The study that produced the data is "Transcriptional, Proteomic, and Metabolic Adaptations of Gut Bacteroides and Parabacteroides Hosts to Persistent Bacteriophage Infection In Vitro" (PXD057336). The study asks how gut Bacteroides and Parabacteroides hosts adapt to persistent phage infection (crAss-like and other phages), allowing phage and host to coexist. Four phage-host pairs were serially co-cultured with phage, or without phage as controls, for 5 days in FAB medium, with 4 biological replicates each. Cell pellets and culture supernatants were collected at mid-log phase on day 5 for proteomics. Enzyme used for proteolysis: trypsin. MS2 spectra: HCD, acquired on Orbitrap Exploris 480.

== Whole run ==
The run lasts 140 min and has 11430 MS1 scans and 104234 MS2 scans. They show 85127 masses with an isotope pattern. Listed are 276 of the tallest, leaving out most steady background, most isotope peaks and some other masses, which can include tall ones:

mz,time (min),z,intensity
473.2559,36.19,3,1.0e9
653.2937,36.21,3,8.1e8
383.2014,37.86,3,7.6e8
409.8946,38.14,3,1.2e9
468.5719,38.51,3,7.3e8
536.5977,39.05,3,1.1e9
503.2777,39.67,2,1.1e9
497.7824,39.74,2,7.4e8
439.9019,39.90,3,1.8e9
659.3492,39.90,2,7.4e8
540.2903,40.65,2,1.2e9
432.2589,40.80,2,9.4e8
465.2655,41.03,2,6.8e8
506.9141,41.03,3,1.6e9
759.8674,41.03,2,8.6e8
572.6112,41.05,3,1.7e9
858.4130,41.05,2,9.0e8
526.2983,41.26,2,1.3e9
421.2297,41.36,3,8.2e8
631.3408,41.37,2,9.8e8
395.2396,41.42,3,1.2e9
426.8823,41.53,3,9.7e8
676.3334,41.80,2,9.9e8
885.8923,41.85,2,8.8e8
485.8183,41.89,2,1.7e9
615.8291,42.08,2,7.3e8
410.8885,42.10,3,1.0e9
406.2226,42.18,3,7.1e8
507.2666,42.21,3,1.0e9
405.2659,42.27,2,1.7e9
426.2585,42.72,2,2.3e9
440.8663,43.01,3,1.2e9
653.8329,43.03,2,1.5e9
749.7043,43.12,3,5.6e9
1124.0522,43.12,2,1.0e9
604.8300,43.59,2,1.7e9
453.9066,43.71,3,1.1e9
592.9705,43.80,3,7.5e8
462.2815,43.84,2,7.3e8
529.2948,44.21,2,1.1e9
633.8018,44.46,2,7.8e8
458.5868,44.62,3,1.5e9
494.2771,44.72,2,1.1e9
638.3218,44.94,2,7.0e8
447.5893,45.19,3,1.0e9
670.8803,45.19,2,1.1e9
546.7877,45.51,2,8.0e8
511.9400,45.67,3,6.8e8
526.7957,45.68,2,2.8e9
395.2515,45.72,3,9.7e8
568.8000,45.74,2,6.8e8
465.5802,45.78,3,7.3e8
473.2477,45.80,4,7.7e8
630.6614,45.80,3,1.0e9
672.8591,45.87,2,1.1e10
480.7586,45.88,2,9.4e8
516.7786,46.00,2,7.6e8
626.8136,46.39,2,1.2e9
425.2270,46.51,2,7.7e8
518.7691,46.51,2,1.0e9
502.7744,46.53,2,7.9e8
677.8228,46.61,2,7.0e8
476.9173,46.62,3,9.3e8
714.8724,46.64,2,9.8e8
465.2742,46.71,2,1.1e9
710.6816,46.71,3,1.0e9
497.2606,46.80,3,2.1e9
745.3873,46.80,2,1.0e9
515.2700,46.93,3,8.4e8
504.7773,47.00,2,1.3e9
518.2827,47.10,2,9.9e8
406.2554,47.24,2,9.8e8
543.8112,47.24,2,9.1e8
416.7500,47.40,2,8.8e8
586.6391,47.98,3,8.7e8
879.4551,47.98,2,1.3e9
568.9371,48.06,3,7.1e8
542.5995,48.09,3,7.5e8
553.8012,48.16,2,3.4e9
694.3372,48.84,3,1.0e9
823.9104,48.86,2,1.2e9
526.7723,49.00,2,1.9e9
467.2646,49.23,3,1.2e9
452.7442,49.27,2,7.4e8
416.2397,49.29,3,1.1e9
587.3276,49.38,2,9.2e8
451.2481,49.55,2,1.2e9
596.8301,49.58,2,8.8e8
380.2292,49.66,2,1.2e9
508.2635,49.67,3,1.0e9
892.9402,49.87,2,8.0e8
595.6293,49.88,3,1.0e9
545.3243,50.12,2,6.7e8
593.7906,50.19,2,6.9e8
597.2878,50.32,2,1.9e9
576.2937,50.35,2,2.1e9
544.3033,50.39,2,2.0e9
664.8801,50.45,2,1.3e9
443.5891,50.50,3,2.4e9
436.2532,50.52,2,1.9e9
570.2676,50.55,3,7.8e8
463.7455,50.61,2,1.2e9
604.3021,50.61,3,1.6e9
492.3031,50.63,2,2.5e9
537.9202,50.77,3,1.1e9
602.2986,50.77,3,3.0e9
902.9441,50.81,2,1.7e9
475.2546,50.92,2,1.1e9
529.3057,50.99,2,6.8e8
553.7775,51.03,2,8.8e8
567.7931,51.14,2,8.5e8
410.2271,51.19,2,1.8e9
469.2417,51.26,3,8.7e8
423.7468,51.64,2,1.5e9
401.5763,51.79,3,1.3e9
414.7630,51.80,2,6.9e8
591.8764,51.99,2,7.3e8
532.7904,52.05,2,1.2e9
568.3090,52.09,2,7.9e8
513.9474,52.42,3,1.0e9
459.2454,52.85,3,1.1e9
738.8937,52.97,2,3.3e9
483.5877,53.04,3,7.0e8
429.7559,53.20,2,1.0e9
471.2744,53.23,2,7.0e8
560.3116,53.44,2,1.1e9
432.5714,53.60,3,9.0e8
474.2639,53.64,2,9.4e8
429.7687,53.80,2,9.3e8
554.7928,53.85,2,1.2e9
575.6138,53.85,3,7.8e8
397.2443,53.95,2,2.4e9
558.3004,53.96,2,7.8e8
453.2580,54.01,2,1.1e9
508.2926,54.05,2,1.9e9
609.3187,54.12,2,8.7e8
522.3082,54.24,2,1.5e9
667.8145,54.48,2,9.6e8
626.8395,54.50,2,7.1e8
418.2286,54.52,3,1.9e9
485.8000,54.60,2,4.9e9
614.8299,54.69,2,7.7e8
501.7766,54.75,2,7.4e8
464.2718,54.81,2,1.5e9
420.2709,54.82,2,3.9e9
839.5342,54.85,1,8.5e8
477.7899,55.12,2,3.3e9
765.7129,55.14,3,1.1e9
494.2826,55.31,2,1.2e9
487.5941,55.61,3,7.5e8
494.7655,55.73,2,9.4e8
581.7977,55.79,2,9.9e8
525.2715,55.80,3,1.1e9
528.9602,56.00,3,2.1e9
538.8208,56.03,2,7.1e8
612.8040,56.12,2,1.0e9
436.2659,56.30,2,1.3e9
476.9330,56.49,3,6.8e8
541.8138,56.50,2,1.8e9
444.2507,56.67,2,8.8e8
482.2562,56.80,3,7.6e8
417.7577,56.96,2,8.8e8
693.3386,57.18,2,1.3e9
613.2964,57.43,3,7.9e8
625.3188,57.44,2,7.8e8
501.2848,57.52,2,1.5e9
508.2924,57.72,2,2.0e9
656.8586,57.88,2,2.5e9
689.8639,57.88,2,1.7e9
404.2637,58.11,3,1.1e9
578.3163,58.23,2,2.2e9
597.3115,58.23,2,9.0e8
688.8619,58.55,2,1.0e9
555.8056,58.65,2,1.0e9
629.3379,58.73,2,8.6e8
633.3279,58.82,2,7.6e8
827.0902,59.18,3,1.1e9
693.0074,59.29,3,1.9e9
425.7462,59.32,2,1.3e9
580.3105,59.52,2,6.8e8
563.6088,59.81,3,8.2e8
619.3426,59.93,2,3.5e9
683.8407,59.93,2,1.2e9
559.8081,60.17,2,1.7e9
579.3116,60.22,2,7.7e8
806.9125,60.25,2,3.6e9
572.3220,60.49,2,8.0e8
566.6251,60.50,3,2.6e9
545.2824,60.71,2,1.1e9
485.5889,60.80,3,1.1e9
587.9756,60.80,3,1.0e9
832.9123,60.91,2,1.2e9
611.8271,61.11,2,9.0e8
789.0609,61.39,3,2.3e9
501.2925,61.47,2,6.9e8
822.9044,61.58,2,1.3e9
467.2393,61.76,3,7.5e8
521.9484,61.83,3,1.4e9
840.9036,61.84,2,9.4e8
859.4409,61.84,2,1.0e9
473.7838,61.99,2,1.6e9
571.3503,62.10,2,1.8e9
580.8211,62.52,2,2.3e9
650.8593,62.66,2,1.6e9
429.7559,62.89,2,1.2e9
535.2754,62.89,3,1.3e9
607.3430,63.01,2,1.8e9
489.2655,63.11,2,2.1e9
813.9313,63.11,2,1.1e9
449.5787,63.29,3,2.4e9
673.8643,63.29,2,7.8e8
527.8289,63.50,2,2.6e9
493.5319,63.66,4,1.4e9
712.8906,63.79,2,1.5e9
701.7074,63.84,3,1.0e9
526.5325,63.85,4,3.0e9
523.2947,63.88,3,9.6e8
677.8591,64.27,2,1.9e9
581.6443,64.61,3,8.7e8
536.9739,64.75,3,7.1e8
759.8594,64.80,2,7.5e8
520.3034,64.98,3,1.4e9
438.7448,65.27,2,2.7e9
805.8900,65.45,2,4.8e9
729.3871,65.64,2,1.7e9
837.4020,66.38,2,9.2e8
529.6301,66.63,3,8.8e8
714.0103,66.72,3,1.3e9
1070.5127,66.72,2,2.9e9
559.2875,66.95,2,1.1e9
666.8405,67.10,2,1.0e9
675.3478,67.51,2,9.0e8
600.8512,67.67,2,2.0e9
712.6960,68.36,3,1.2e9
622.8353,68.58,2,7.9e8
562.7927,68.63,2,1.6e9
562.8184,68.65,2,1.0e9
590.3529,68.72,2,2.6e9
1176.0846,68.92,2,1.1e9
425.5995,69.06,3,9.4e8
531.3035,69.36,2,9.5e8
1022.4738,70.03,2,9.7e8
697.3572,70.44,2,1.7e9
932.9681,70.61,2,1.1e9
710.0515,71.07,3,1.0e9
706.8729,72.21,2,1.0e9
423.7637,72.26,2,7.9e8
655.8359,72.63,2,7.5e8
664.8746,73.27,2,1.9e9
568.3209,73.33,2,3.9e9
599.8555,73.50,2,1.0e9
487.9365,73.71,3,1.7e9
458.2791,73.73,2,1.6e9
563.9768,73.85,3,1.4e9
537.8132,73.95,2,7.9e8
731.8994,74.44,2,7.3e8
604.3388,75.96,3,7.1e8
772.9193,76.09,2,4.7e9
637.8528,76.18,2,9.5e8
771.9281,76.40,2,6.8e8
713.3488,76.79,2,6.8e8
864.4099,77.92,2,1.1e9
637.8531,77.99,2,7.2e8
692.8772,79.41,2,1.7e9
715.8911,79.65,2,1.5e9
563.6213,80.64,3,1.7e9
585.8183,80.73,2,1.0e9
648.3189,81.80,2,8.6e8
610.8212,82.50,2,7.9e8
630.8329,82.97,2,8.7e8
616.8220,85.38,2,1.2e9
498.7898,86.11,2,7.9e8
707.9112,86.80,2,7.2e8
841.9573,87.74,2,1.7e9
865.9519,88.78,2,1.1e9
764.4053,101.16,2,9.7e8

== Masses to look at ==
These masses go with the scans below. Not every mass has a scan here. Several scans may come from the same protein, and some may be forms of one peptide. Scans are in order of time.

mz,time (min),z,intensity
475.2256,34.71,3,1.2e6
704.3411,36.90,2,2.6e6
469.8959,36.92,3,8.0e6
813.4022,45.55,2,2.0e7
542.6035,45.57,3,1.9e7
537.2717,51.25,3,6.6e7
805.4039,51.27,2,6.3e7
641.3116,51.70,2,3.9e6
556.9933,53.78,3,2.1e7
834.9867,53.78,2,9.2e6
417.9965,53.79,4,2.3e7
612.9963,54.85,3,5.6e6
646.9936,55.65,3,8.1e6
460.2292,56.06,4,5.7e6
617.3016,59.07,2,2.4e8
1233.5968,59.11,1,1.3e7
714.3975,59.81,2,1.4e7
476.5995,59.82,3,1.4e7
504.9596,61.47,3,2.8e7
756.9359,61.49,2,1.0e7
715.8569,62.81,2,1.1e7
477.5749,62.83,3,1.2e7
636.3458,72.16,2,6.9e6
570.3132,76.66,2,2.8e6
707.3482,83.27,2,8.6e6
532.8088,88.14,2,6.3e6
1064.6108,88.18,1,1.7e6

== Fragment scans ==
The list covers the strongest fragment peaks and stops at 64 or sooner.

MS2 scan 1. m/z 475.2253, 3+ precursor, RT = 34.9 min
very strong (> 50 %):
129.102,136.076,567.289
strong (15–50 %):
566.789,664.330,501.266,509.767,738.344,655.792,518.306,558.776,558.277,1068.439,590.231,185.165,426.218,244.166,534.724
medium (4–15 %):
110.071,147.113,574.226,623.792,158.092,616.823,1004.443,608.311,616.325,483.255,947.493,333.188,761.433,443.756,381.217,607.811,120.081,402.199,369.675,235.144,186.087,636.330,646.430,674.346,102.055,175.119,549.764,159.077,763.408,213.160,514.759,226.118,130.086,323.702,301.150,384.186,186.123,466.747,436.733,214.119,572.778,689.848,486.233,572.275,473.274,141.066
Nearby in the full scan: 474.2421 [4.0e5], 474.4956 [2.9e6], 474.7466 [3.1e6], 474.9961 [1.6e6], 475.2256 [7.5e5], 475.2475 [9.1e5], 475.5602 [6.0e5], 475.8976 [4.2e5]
Rank 1: IGGKPQEDNM(+15.99)YR
Confidence: good, 90%
Source protein: Endonuclease/Exonuclease/phosphatase family protein (BILFYP9_01170, A0A6N2SQL7, Bacteroides intestinalis)
Annotation: Imm-E 102.06, Imm-Y 136.08, y1-NH3 158.09, y1 175.12, y8++ 534.72, y11-CH4SO++ 623.79, y11++ 655.79, y8-CH4SO 1004.44, y8 1068.44

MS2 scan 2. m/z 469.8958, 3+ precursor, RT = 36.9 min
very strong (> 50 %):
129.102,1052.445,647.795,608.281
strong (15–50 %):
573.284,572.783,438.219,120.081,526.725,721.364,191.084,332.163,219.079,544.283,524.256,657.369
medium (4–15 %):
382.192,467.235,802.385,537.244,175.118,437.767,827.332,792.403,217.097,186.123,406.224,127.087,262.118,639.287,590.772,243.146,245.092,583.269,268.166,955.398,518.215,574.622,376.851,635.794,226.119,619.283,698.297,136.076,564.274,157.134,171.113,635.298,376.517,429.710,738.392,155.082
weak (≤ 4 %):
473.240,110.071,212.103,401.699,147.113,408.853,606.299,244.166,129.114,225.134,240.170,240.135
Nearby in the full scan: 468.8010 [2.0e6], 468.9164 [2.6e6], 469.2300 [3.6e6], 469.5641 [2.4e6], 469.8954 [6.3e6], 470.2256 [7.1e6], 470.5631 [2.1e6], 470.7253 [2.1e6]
Relative to scan 1, this peptide measures about 15.99 Da lighter. Recurring here: that scan's y1. Moved by the same mass, divided by the ion's charge: scan 1's y8 to 1052.45, y8++ to 526.73, y11++ to 647.80.
Rank 1: IGGKPQEDNMYR
Confidence: firm, 99%
Source protein: Endonuclease/Exonuclease/phosphatase family protein (BILFYP9_01170, A0A6N2SQL7, Bacteroides intestinalis)
Annotation: Imm-R 129.11, Imm-Y 136.08, b2 171.11, y1 175.12, internal GGK 243.15, y8-NH3++ 518.22, y8++ 526.73, y4 583.27, y9++ 590.77, b11-H2O++ 608.28, y10++ 619.28, y11-NH3++ 639.29, y11++ 647.80, y5 698.30, y6 827.33, y7 955.40, y8 1052.45
Apparently also in the isolation window: M(+15.99)AIANTM(+15.99)R, charge 2, m/z 470.22; its peaks: b2 219.08, b3 332.16, y4 537.24, y6 721.36, y7 792.40

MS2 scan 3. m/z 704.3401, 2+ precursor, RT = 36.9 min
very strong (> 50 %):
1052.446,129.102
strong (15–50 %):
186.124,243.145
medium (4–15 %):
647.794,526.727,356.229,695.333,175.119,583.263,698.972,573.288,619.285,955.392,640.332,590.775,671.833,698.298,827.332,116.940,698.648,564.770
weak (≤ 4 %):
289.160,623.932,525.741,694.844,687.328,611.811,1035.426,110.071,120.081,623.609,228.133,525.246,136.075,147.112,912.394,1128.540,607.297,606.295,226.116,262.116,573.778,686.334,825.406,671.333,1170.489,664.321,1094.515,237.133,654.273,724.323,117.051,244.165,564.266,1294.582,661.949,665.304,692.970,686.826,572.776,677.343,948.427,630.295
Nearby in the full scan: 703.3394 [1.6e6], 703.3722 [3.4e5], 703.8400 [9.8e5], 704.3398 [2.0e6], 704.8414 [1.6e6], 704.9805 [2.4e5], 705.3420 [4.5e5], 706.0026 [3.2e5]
The same neutral mass as scan 2, at another charge and at about the same time. The peaks in common include that scan's y5, y6, y7, y8, y8++, y9++, y10++ and y11++.
Rank 1: IGGKPQEDNMYR
Confidence: firm, 99%
Source protein: Endonuclease/Exonuclease/phosphatase family protein (BILFYP9_01170, A0A6N2SQL7, Bacteroides intestinalis)
Annotation: Imm-Y 136.08, y1 175.12, internal GK 186.12, internal PQ 226.12, b3 228.13, internal GGK 243.15, b4 356.23, y8++ 526.73, y4 583.26, y9++ 590.78, y10++ 619.29, y11++ 647.79, precursor-H2O++ 695.33, y5 698.30, b8 825.41, y6 827.33, y7 955.39, y8-NH3 1035.43, y8 1052.45, y11 1294.58

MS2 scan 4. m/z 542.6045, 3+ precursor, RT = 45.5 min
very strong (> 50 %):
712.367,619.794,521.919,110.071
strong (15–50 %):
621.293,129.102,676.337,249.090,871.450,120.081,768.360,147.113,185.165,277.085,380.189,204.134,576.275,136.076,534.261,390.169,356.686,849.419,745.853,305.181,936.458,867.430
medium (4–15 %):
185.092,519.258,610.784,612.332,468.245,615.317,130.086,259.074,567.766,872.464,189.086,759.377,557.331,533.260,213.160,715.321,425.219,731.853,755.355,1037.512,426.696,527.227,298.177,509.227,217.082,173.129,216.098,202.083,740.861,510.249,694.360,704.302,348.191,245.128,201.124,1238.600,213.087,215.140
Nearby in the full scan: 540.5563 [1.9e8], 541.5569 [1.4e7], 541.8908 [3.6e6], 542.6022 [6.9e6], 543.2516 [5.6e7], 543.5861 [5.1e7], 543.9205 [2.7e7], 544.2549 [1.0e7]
Rank 1: SEKAPVM(+15.99)VFSGTNSR
Confidence: good, 90%
Source protein: ribose-phosphate diphosphokinase (HMPREF2531_02219, A0A139LI78, Bacteroides intestinalis)
Annotation: Imm-F 120.08, a2 189.09, b2 217.08, y2-NH3 245.13, b7++ 380.19, y8-H2O++ 425.22, y5 534.26, b6 612.33, y6 621.29, b7 759.38, y7 768.36, y8-H2O 849.42, y8 867.43
Apparently also in the isolation window: M(+15.99)EISNTSHPFYTGK, charge 3, m/z 543.25; its peaks: y1 147.11, y2 204.13, b2 277.09, y3 305.18, b3 390.17, y4 468.25, y6 712.37, y8 936.46

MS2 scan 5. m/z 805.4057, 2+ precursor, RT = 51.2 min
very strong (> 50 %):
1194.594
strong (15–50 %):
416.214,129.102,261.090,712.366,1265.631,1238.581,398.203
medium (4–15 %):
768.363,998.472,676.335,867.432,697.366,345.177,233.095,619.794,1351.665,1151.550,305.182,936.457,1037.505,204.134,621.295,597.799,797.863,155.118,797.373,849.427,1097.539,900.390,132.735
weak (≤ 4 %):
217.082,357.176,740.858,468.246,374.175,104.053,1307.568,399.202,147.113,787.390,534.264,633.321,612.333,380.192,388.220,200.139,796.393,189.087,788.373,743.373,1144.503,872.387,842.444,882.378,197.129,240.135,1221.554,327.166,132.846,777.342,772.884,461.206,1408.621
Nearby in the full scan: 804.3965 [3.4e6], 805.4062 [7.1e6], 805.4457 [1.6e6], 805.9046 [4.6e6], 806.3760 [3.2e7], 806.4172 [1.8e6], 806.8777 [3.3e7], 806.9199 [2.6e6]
Relative to scan 4, the neutral mass is about 15.99 Da lighter. The peaks in common include scan 4's b2, b6, y5, y6, y7 and y8. Moved by the same mass: that scan's b7 to 743.37.
Rank 1: SEKAPVMVFSGTNSR
Confidence: firm, 99%
Source protein: ribose-phosphate diphosphokinase (HMPREF2531_02219, A0A139LI78, Bacteroides intestinalis)
Annotation: Imm-M 104.05, a2 189.09, internal PV 197.13, internal KA 200.14, b2 217.08, b3-H2O 327.17, b3 345.18, a4 388.22, b4-H2O 398.20, b4 416.21, y5 534.26, y11++ 597.80, b6 612.33, y6 621.30, y12++ 633.32, y13++ 697.37, b7 743.37, y7 768.36, precursor-H2O++ 796.39, b8 842.44, y8-H2O 849.43, y8 867.43, y9 998.47, y10 1097.54, y11 1194.59, y12 1265.63
Apparently also in the isolation window: MEISNTSHPFYTGK, charge 2, m/z 806.38; its peaks: y1 147.11, y2 204.13, b2 261.09, y3 305.18, b3 374.18, b4 461.21, y4 468.25, y6 712.37, b8 900.39, y8 936.46, y9 1037.51, b10 1144.50, y10 1151.55, y11 1238.58, b11 1307.57, y12 1351.67, b12 1408.62

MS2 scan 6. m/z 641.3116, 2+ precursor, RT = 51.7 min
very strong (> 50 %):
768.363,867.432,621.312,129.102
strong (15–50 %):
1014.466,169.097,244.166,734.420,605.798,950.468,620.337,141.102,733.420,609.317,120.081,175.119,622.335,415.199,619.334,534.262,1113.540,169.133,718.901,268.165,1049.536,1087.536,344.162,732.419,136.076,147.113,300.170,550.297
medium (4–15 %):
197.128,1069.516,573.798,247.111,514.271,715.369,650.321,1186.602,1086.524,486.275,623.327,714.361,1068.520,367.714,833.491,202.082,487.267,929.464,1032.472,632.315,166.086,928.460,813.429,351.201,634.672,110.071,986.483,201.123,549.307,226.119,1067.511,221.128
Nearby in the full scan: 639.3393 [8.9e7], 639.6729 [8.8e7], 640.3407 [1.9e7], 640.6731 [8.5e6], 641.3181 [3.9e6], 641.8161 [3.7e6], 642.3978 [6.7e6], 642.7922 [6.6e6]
Compared with scan 4, the neutral mass is about 344.18 Da lighter. Recurring here: scan 4's y5, y7 and y8. Shifted by that mass: that scan's b7 to 415.20 (b4 here).
Rank 1: APVM(+15.99)VFSGTNSR
Confidence: good, 90%
Source protein: ribose-phosphate diphosphokinase (HMPREF2531_02219, A0A139LI78, Bacteroides intestinalis)
Annotation: Imm-F 120.08, a2 141.10, b2 169.10, y1 175.12, b3 268.17, internal PVM(+15.99) 344.16, b4-CH4SO 351.20, b4 415.20, a5 486.28, b5 514.27, y5 534.26, y11-CH4SO++ 573.80, y11++ 605.80, precursor-CH4SO++ 609.32, precursor-H2O++ 632.32, y7 768.36, y8 867.43, y9-CH4SO 950.47, y9 1014.47, y10-CH4SO 1049.54, y10 1113.54

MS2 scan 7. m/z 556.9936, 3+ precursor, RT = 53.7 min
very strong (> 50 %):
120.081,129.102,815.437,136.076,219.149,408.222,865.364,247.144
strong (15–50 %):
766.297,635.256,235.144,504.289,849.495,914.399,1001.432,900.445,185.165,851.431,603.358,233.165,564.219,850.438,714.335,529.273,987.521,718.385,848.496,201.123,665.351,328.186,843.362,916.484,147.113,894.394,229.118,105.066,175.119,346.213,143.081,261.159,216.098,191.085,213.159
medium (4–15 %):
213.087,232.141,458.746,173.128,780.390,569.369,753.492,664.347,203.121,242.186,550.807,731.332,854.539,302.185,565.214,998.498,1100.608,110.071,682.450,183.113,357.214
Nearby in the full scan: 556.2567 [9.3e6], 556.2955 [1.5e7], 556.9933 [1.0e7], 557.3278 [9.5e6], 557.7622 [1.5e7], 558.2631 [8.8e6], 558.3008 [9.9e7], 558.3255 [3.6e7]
Rank 1: LKDLVIATPDVGGSKR
Confidence: firm, 99%
Source protein: ribose-phosphate diphosphokinase (HMPREF2531_02219, A0A139LI78, Bacteroides intestinalis)
Annotation: y1 175.12, b2 242.19, y6++ 302.19, internal DLV 328.19, b3 357.21, y8++ 408.22, y9++ 458.75, y5 504.29, y11++ 550.81, b5 569.37, y6 603.36, b6 682.45, y7 718.39, b7 753.49, y8 815.44, b8 854.54, y9 916.48, y10 987.52, y11 1100.61
Apparently also in the isolation window: FVVMAGC(+57.02)DGR, charge 2, m/z 556.25; its peaks: y2 232.14, b2 247.14, b3 346.21, y5 564.22, y6 635.26, y7 766.30, y8 865.36

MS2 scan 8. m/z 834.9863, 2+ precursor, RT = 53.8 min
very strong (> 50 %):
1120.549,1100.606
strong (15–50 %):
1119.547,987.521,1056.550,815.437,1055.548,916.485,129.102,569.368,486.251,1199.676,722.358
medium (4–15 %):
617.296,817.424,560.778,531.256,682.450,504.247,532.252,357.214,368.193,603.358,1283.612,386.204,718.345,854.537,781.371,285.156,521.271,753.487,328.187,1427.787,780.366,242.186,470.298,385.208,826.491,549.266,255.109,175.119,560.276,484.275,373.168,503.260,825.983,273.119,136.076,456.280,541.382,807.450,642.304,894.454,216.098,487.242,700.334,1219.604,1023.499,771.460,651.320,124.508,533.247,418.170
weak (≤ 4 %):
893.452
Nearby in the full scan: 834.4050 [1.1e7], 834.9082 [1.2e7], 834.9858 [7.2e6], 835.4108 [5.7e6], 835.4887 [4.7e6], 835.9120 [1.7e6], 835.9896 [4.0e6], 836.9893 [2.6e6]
The same neutral mass as scan 7, at another charge and at about the same time. Recurring here: that scan's b7, b8, y1, y6, y8, y9, y10 and y11.
Rank 1: LKDLVIATPDVGGSKR
Confidence: firm, 99%
Source protein: ribose-phosphate diphosphokinase (HMPREF2531_02219, A0A139LI78, Bacteroides intestinalis)
Annotation: y1 175.12, b2 242.19, internal DLV 328.19, b3 357.21, internal KDLV 456.28, b4 470.30, b5 569.37, y6 603.36, b6 682.45, b7 753.49, y8 815.44, precursor-H2O++ 825.98, precursor-H2O++ M+1 826.49, b8 854.54, y9 916.49, y10 987.52, y11 1100.61, y12 1199.68, y14 1427.79
Apparently also in the isolation window: LGNTYPEITQM(+15.99)QTR, charge 2, m/z 834.40; its peaks: b3 285.16, b4 386.20, b5 549.27, y6 780.37, y7 893.45, y9 1119.55

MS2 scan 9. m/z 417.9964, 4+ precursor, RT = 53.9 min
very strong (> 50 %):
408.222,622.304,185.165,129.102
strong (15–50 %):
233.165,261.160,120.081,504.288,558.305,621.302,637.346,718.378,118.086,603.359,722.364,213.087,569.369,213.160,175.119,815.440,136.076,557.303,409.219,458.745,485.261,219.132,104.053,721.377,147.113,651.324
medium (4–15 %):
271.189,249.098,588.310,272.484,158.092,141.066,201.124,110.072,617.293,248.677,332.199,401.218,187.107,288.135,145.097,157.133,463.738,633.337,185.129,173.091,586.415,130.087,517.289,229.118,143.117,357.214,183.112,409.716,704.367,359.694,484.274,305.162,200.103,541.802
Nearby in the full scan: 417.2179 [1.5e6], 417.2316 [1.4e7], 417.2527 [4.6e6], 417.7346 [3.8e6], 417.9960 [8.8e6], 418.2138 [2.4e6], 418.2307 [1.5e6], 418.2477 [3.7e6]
The same neutral mass as scan 8, in a different charge state and at about the same time. Shared peaks include scan 8's b3, b5, y1, y6 and y8.
Rank 1: LKDLVIATPDVGGSKR
Confidence: firm, 99%
Source protein: ribose-phosphate diphosphokinase (HMPREF2531_02219, A0A139LI78, Bacteroides intestinalis)
Annotation: y1-NH3 158.09, y1 175.12, y8+++ 272.48, b3 357.21, y7++ 359.69, y8++ 408.22, y9++ 458.75, y10-H2O++ 485.26, y5 504.29, y11-H2O++ 541.80, b5 569.37, y6 603.36, y7 718.38, y8 815.44

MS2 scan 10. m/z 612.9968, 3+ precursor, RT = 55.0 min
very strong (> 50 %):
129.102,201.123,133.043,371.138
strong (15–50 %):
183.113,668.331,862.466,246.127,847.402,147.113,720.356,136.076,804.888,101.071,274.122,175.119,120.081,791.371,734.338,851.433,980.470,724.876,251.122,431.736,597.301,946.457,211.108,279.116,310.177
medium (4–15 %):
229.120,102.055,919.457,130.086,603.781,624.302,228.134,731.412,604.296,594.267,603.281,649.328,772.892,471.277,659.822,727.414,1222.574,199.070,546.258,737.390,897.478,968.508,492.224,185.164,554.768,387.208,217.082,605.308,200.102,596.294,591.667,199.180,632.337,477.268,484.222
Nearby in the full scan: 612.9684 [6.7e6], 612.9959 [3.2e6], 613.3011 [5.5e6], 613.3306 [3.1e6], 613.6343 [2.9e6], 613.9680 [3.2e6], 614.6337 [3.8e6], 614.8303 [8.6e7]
Rank 1: no confident match
A peptide near this m/z would explain some peaks: EVC(+57.02)LLNQENIM(+15.99)DSKK, charge 3, m/z 612.97; its peaks: y1 147.11, b2 229.12, y4 477.27, y5 624.30, y6 737.39, y7 851.43, y8 980.47, y10 1222.57

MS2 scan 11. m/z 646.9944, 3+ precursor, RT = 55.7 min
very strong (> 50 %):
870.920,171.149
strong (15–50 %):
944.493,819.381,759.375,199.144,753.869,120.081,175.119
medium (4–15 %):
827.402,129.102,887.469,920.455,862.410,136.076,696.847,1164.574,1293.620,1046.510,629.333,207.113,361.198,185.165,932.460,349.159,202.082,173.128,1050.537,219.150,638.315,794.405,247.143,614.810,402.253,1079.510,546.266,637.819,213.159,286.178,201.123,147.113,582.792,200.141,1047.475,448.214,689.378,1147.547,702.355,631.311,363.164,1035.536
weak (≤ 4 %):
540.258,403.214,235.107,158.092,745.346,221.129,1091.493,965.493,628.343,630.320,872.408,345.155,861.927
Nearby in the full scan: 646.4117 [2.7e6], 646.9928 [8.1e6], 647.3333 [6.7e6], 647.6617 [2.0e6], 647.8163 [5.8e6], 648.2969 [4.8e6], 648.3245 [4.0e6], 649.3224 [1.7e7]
Rank 1: VVSFNVENYKGANDVQR
Confidence: firm, 99%
Source protein: Endonuclease/Exonuclease/phosphatase family protein (BILFYP9_01170, A0A6N2SQL7, Bacteroides intestinalis)
Annotation: Imm-F 120.08, Imm-Y 136.08, y1-NH3 158.09, a2 171.15, y1 175.12, b2 199.14, internal SF-CO 207.11, internal SF 235.11, b3 286.18, y10++ 582.79, b6-H2O 628.34, b6-NH3 629.33, y5 631.31, y12++ 696.85, y6 702.36, y13++ 753.87, y7 759.38, y14++ 827.40, y15-NH3++ 862.41, y15++ 870.92, b8-NH3 872.41, y8 887.47, y16++ 920.46, y9 1050.54, y10-NH3 1147.55, y10 1164.57, y11 1293.62

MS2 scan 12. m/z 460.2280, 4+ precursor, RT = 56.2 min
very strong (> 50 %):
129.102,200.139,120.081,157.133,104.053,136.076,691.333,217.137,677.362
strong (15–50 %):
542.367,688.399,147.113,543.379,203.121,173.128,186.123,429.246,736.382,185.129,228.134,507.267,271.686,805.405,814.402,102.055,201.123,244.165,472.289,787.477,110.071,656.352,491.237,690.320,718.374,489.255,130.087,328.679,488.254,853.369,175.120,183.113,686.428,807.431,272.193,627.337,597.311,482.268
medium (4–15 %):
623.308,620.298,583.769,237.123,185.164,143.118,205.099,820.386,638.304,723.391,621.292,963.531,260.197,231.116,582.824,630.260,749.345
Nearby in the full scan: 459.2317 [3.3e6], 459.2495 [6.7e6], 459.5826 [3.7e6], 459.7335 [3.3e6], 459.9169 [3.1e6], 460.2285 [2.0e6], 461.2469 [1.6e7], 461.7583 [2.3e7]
Rank 1: YAHPFHINADEPDALK
Confidence: tentative, 60%
Competing matches: something unlisted (tentative, 40%)
Source protein: Endonuclease/Exonuclease/phosphatase family protein (BILFYP9_01170, A0A6N2SQL7, Bacteroides intestinalis), if the peptide is right
Annotation: Imm-E 102.06, Imm-H 110.07, Imm-F 120.08, y1-H2O 129.10, y1-NH3 130.09, Imm-Y 136.08, y1 147.11, y2 260.20, b10++ 583.77

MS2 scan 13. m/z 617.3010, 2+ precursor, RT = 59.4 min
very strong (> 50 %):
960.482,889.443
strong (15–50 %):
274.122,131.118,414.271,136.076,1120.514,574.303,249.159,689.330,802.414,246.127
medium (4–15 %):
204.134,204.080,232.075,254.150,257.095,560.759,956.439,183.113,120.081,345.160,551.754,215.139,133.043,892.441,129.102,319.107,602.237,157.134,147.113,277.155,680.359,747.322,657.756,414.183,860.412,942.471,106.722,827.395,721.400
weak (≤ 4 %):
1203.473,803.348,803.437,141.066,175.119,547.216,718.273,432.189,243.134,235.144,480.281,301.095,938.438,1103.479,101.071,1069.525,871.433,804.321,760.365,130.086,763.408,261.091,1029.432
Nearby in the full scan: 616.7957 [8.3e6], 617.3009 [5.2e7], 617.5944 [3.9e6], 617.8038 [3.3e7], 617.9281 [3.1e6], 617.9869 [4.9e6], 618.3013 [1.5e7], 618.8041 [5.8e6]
Rank 1: IC(+57.02)ASLDC(+57.02)PLGK
Confidence: firm, 99%
Source protein: ribose-phosphate diphosphokinase (HMPREF2531_02219, A0A139LI78, Bacteroides intestinalis)
Annotation: y1-H2O 129.10, y1-NH3 130.09, Imm-C(cam) 133.04, y1 147.11, internal C(+57.02)A-CO 204.08, y2 204.13, internal C(+57.02)A 232.08, a2 246.13, b2 274.12, internal C(+57.02)AS-H2O 301.10, internal C(+57.02)AS 319.11, b3 345.16, b4-H2O 414.18, y4 414.27, b4 432.19, y10-H2O++ 551.75, y10++ 560.76, y5 574.30, y6 689.33, y7 802.41, y8-H2O 871.43, y8 889.44, y9-H2O 942.47, y9 960.48, y10-NH3 1103.48, y10 1120.51
Apparently also in the isolation window: YLEM(+15.99)AEGYIK, charge 2, m/z 616.80; its peaks: b2 277.16, y4 480.28, y6 680.36, y7 827.40, y8 956.44, y9 1069.53

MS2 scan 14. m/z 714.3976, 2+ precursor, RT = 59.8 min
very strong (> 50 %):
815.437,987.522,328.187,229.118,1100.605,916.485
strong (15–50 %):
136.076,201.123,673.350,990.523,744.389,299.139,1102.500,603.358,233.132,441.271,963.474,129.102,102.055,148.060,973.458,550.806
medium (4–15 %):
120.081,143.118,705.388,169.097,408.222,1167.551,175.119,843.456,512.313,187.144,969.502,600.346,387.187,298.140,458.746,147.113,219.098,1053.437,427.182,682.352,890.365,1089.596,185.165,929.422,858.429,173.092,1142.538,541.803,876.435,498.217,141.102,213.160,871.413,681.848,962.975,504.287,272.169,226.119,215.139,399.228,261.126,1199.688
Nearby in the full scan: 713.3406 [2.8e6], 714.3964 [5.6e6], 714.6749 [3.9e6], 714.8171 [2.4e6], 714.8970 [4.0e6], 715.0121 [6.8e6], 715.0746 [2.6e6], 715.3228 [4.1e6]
Compared with scan 9, this peptide measures about 241.18 Da lighter. The peaks in common include that scan's y1, y5, y6, y8, y8++ and y9++. Shifted by that mass: scan 9's b5 to 328.19 (b3 here).
Rank 1: DLVIATPDVGGSKR
Confidence: firm, 99%
Source protein: ribose-phosphate diphosphokinase (HMPREF2531_02219, A0A139LI78, Bacteroides intestinalis)
Annotation: internal AT 173.09, y1 175.12, internal LV-CO 185.17, a2 201.12, internal LV 213.16, b2 229.12, b3 328.19, y8++ 408.22, b4 441.27, y9++ 458.75, y5 504.29, b5 512.31, y11-H2O++ 541.80, y11++ 550.81, y12++ 600.35, y6 603.36, precursor-H2O++ 705.39, y8 815.44, y9 916.49, y10-H2O 969.50, y10 987.52, y11 1100.61
Apparently also in the isolation window: VSGM(+15.99)AAEGGNYVFVAPDKEGK, charge 3, m/z 714.68; its peaks: y1 147.11, y6 673.35, y7 744.39, y8 843.46, b10 890.37, y9 990.52, b11 1053.44, y10 1089.60

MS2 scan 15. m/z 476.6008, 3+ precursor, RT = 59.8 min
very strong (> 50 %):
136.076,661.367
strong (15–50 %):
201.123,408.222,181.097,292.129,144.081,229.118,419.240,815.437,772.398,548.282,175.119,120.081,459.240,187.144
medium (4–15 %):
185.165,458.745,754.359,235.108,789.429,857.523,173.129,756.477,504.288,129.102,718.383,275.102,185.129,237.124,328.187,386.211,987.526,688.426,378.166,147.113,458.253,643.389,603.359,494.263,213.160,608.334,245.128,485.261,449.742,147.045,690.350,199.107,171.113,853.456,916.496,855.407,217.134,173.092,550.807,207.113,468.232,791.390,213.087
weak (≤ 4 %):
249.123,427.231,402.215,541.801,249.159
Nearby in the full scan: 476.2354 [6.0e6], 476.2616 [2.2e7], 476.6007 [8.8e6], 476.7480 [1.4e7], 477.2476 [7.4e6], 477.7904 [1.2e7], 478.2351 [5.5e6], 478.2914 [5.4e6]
Same neutral mass as scan 14, in a different charge state and at about the same time. Shared peaks include scan 14's y5, y6, y8, y8++, y9, y9++, y10 and y11++.
Rank 1: DLVIATPDVGGSKR
Confidence: firm, 99%
Source protein: ribose-phosphate diphosphokinase (HMPREF2531_02219, A0A139LI78, Bacteroides intestinalis)
Annotation: y1 175.12, a2 201.12, b2 229.12, b3 328.19, y8++ 408.22, y9-H2O++ 449.74, y9++ 458.75, y10-H2O++ 485.26, y10++ 494.26, y5 504.29, y11-H2O++ 541.80, y11++ 550.81, y6 603.36, y7 718.38, y8 815.44, y9 916.50, y10 987.53

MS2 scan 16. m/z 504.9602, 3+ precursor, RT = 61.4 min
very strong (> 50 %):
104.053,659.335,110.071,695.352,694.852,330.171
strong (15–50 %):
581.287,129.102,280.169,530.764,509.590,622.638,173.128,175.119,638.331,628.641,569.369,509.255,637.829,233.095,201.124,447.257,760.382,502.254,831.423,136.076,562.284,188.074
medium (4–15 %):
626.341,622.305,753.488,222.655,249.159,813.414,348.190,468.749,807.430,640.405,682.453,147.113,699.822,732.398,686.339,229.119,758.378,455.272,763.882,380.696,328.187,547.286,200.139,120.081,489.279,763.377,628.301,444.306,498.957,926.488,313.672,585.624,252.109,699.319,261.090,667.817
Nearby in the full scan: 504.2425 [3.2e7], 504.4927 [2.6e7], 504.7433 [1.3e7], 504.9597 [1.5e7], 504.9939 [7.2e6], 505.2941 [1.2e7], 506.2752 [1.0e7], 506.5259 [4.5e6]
Relative to scan 9, this peptide measures about 156.10 Da lighter. Recurring here: that scan's b5. Shifted by that mass, divided by the ion's charge: scan 9's y5 to 348.19 (y4 here), y6 to 447.26 (y5 here), y7 to 562.28 (y6 here), y8 to 659.34 (y7 here), y8++ to 330.17 (y7++ here).
Rank 1: LKDLVIATPDVGGSK
Confidence: firm, 99%
Source protein: ribose-phosphate diphosphokinase (HMPREF2531_02219, A0A139LI78, Bacteroides intestinalis)
Annotation: y1-H2O 129.10, y1 147.11, internal DLV 328.19, y7++ 330.17, y4 348.19, y8++ 380.70, y5 447.26, precursor-H2O+++ 498.96, y6 562.28, b5 569.37, y7 659.34, b6 682.45, b7 753.49, y8 760.38, y9-H2O 813.41, y9 831.42, y10-H2O 926.49

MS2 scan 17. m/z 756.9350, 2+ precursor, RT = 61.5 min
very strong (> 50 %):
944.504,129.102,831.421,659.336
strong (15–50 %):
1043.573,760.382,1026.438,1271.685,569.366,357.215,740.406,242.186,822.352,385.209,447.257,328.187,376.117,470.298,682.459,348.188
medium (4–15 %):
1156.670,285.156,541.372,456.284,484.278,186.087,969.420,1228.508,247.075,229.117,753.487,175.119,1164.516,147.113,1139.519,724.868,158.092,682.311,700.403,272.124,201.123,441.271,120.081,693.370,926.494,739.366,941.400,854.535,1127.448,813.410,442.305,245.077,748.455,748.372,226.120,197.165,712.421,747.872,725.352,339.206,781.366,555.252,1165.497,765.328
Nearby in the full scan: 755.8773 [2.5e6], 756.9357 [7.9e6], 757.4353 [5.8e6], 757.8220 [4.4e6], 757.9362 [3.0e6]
Same neutral mass as scan 16, in a different charge state and at about the same time. Recurring here: that scan's b5, b7, y1, y4, y5, y7, y8 and y9.
Rank 1: LKDLVIATPDVGGSK
Confidence: firm, 99%
Source protein: ribose-phosphate diphosphokinase (HMPREF2531_02219, A0A139LI78, Bacteroides intestinalis)
Annotation: y1-H2O 129.10, y1 147.11, internal DL-CO 201.12, internal DL 229.12, b2 242.19, internal DVG 272.12, internal DLV 328.19, b3-H2O 339.21, y4 348.19, b3 357.22, internal DLVI 441.27, a4 442.31, y5 447.26, internal KDLV 456.28, b4 470.30, a5 541.37, b5 569.37, y7 659.34, b7 753.49, y8 760.38, y9-H2O 813.41, y9 831.42, b8 854.54, y10-H2O 926.49, y10 944.50, y11 1043.57, y13 1271.69
Apparently also in the isolation window: MDELGFGNC(+57.02)TNTR, charge 2, m/z 757.82; its peaks: y1 175.12, b2 247.08, b3 376.12, y6 765.33, y7 822.35, y8 969.42, y9 1026.44

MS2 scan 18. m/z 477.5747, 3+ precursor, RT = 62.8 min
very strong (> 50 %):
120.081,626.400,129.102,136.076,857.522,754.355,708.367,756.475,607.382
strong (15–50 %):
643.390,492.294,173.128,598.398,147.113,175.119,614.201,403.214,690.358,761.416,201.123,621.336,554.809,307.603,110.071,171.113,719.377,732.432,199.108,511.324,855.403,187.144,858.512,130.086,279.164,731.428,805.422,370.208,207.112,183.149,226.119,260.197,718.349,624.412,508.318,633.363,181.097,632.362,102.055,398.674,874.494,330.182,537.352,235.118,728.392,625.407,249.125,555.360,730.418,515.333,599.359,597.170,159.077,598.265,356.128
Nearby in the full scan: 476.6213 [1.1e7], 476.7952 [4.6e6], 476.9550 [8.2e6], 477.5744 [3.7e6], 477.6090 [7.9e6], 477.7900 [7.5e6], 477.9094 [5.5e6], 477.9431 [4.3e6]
Rank 1: C(+57.02)SDHNPIVTFIK
Confidence: firm, 99%
Source protein: Endonuclease/Exonuclease/phosphatase family protein (BILFYP9_01170, A0A6N2SQL7, Bacteroides intestinalis)
Annotation: Imm-H 110.07, Imm-F 120.08, y1-H2O 129.10, y1-NH3 130.09, y1 147.11, y2 260.20, b5++ 307.60, b6++ 356.13, y4 508.32, b5-NH3 597.17, y5 607.38, b5 614.20
Apparently also in the isolation window: PTIQQLVR, charge 2, m/z 477.79; its peaks: y1 175.12, b2 199.11, y4 515.33, y5 643.39, y6 756.48, y7 857.52

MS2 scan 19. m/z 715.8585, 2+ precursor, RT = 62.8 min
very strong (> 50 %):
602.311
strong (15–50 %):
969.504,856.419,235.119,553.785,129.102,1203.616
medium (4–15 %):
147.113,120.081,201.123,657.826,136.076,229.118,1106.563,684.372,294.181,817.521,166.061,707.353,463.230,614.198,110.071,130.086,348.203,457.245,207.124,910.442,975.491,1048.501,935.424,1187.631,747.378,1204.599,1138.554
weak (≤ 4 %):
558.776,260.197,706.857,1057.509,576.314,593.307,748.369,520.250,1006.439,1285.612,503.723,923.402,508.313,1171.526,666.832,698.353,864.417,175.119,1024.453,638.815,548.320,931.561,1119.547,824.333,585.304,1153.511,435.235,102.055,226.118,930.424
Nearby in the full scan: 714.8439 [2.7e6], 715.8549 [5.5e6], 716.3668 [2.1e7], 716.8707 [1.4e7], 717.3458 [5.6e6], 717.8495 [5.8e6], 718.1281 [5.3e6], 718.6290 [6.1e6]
The same neutral mass as scan 18, at another charge and at about the same time. Shared peaks include that scan's b5, y1, y2 and y4.
Rank 1: C(+57.02)SDHNPIVTFIK
Confidence: firm, 99%
Source protein: Endonuclease/Exonuclease/phosphatase family protein (BILFYP9_01170, A0A6N2SQL7, Bacteroides intestinalis)
Annotation: Imm-H 110.07, Imm-F 120.08, y1-H2O 129.10, y1-NH3 130.09, y1 147.11, y2 260.20, b9-H2O++ 503.72, y4 508.31, b5 614.20, precursor-H2O++ 706.86, precursor-H2O++ M+1 707.35, y7 817.52, b7 824.33, b8 923.40, y8 931.56, b9-H2O 1006.44, b9 1024.45, b10-H2O 1153.51, b10 1171.53

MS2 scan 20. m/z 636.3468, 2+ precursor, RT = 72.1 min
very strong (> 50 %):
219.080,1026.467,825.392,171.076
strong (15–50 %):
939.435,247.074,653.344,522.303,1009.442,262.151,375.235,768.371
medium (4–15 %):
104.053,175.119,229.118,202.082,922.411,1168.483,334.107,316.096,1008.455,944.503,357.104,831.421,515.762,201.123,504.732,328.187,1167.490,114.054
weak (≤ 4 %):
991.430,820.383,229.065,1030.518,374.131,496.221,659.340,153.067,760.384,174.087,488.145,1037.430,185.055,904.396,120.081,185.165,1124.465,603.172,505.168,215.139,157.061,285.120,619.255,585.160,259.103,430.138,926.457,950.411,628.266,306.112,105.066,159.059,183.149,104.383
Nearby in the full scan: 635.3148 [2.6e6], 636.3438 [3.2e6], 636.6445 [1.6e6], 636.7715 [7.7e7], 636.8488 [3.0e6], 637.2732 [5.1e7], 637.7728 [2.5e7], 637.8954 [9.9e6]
Relative to scan 15, this peptide measures about 156.10 Da lighter. Shared peaks include that scan's b2 and b3. Shifted by that mass: that scan's y8 to 659.34 (y7 here), y9 to 760.38 (y8 here), y10 to 831.42 (y9 here).
Rank 1: DLVIATPDVGGSK
Confidence: fair, 65%
Competing matches: something unlisted (speculative, 35%)
Source protein: ribose-phosphate diphosphokinase (HMPREF2531_02219, A0A139LI78, Bacteroides intestinalis), if the peptide is right
Annotation: a2 201.12, b2 229.12, b3 328.19, y7 659.34, y8 760.38, y9 831.42, y10 944.50
Apparently also in the isolation window: DMSNGDMFLSR, charge 2, m/z 636.77; its peaks: y1 175.12, b2 247.07, y2 262.15, b3 334.11, y3 375.24, b5 505.17, y4 522.30, y5 653.34, y6 768.37, y7 825.39, y8 939.44, y9 1026.47

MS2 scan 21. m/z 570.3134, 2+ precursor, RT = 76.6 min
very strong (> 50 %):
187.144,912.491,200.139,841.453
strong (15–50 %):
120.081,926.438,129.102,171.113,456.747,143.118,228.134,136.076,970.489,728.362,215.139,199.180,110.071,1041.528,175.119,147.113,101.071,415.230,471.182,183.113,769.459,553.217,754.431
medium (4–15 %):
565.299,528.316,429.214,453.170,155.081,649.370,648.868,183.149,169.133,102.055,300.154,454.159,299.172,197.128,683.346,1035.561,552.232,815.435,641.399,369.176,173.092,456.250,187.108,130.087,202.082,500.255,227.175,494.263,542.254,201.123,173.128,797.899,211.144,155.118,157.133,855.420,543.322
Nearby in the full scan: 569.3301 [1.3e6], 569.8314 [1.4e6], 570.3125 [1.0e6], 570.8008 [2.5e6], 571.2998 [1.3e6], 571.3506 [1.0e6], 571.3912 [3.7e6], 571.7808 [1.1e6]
Rank 1: NLASGFYLVR
Confidence: good, 90%
Source protein: Endonuclease/Exonuclease/phosphatase family protein (BILFYP9_01170, A0A6N2SQL7, Bacteroides intestinalis)
Annotation: Imm-F 120.08, Imm-Y 136.08, y1 175.12, a2 200.14, b2 228.13, b3 299.17, b4-NH3 369.18, y8++ 456.75, y6 754.43, y7 841.45, y8 912.49
Apparently also in the isolation window: VAELYAAFEK, charge 2, m/z 570.80; its peaks: y1 147.11, b2 171.11, b3 300.15, y4 494.26, y5 565.30, y6 728.36, y8 970.49, y9 1041.53

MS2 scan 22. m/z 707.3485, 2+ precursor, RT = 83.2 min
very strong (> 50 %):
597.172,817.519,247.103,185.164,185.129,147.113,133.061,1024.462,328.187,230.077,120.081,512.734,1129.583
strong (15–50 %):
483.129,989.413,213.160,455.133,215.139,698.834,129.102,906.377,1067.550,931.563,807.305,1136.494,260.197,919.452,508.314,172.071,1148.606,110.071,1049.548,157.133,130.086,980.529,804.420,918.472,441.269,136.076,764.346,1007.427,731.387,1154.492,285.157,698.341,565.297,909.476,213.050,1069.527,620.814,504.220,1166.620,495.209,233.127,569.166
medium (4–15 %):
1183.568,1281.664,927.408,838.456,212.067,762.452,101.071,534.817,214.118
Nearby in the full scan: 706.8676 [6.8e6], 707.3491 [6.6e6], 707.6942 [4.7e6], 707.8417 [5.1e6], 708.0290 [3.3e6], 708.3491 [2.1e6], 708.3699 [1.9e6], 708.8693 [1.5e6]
Against scan 18, the neutral mass is about 17.02 Da lighter. Recurring here: scan 18's y1, y2 and y4. Moved by the same mass: that scan's b5 to 597.17.
Rank 1: C(+39.99)SDHNPIVTFIK
Confidence: fair, 70%
Competing matches: something unlisted (speculative, 30%)
Source protein: Endonuclease/Exonuclease/phosphatase family protein (BILFYP9_01170, A0A6N2SQL7, Bacteroides intestinalis), if the peptide is right
Annotation: Imm-H 110.07, Imm-F 120.08, y1-H2O 129.10, y1-NH3 130.09, y1 147.11, y2 260.20, a4 455.13, b4 483.13, b9-H2O++ 495.21, b9++ 504.22, y4 508.31, y9++ 534.82, b5 597.17, precursor-H2O++ 698.34, precursor-NH3++ 698.83, b7 807.31, y7 817.52, b8 906.38, y8 931.56, b9-H2O 989.41, b9 1007.43, b10-H2O 1136.49, b10 1154.49, y10-NH3 1166.62

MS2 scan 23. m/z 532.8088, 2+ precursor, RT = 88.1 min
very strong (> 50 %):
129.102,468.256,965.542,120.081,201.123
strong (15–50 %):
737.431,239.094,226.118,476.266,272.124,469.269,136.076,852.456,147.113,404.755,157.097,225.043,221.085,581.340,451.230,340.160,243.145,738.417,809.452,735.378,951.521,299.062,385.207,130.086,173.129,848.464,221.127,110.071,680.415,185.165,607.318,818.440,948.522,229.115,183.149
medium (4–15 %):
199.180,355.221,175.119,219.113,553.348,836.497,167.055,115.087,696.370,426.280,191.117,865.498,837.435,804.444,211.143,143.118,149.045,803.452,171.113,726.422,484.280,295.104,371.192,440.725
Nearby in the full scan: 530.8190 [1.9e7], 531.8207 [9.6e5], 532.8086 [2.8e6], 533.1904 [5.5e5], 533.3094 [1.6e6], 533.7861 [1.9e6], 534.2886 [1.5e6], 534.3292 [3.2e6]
Rank 1: LPQHLSEIK
Confidence: good, 90%
Source protein: Leucine-rich repeat domain-containing protein (LD004_03220, A0AAW4SZI9, Bacteroides xylanisolvens)
Annotation: Imm-H 110.07, y1-H2O 129.10, y1-NH3 130.09, y1 147.11, a2 183.15, b2 211.14, b4 476.27, y6 726.42, y7-NH3 837.44, y8 951.52

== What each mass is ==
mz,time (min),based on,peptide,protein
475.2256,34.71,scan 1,IGGKPQEDNM(+15.99)YR,Endonuclease/Exonuclease/phosphatase family protein (A0A6N2SQL7)
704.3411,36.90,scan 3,IGGKPQEDNMYR,Endonuclease/Exonuclease/phosphatase family protein (A0A6N2SQL7)
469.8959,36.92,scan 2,IGGKPQEDNMYR,Endonuclease/Exonuclease/phosphatase family protein (A0A6N2SQL7)
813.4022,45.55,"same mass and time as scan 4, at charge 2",SEKAPVM(+15.99)VFSGTNSR,ribose-phosphate diphosphokinase (A0A139LI78)
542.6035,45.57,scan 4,SEKAPVM(+15.99)VFSGTNSR,ribose-phosphate diphosphokinase (A0A139LI78)
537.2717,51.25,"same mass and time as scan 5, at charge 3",SEKAPVMVFSGTNSR,ribose-phosphate diphosphokinase (A0A139LI78)
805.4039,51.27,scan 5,SEKAPVMVFSGTNSR,ribose-phosphate diphosphokinase (A0A139LI78)
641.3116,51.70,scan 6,APVM(+15.99)VFSGTNSR,ribose-phosphate diphosphokinase (A0A139LI78)
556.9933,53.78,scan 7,LKDLVIATPDVGGSKR,ribose-phosphate diphosphokinase (A0A139LI78)
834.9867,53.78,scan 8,LKDLVIATPDVGGSKR,ribose-phosphate diphosphokinase (A0A139LI78)
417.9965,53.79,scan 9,LKDLVIATPDVGGSKR,ribose-phosphate diphosphokinase (A0A139LI78)
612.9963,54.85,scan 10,no label,-
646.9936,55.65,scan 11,VVSFNVENYKGANDVQR,Endonuclease/Exonuclease/phosphatase family protein (A0A6N2SQL7)
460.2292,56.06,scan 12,YAHPFHINADEPDALK (uncertain),"Endonuclease/Exonuclease/phosphatase family protein (A0A6N2SQL7), if the peptide is right"
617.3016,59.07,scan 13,IC(+57.02)ASLDC(+57.02)PLGK,ribose-phosphate diphosphokinase (A0A139LI78)
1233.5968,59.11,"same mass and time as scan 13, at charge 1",IC(+57.02)ASLDC(+57.02)PLGK,ribose-phosphate diphosphokinase (A0A139LI78)
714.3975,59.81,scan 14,DLVIATPDVGGSKR,ribose-phosphate diphosphokinase (A0A139LI78)
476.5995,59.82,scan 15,DLVIATPDVGGSKR,ribose-phosphate diphosphokinase (A0A139LI78)
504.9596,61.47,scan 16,LKDLVIATPDVGGSK,ribose-phosphate diphosphokinase (A0A139LI78)
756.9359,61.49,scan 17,LKDLVIATPDVGGSK,ribose-phosphate diphosphokinase (A0A139LI78)
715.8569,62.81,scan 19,C(+57.02)SDHNPIVTFIK,Endonuclease/Exonuclease/phosphatase family protein (A0A6N2SQL7)
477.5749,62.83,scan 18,C(+57.02)SDHNPIVTFIK,Endonuclease/Exonuclease/phosphatase family protein (A0A6N2SQL7)
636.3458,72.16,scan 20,DLVIATPDVGGSK (uncertain),"ribose-phosphate diphosphokinase (A0A139LI78), if the peptide is right"
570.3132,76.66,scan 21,NLASGFYLVR,Endonuclease/Exonuclease/phosphatase family protein (A0A6N2SQL7)
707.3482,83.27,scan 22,C(+39.99)SDHNPIVTFIK (uncertain),"Endonuclease/Exonuclease/phosphatase family protein (A0A6N2SQL7), if the peptide is right"
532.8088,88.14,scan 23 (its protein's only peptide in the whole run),LPQHLSEIK,Leucine-rich repeat domain-containing protein (A0AAW4SZI9) (rests on one peptide)
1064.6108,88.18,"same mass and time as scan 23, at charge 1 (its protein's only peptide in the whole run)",LPQHLSEIK,Leucine-rich repeat domain-containing protein (A0AAW4SZI9) (rests on one peptide)

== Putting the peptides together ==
- Scans 1, 2, 3, 11, 18, 19 and 21: 4 peptides of Endonuclease/Exonuclease/phosphatase family protein (BILFYP9_01170, A0A6N2SQL7, Bacteroides intestinalis). These scans cover residues 155-171, 408-431 and 503-512 of its 528 residues. Scans 12 and 22 may belong here too.
- Scans 4, 5, 6, 7, 8, 9, 13, 14, 15, 16 and 17: 6 peptides of ribose-phosphate diphosphokinase (HMPREF2531_02219, A0A139LI78, Bacteroides intestinalis). These scans cover residues 2-16, 22-32 and 162-177 of its 312 residues. Scan 20 may belong here too.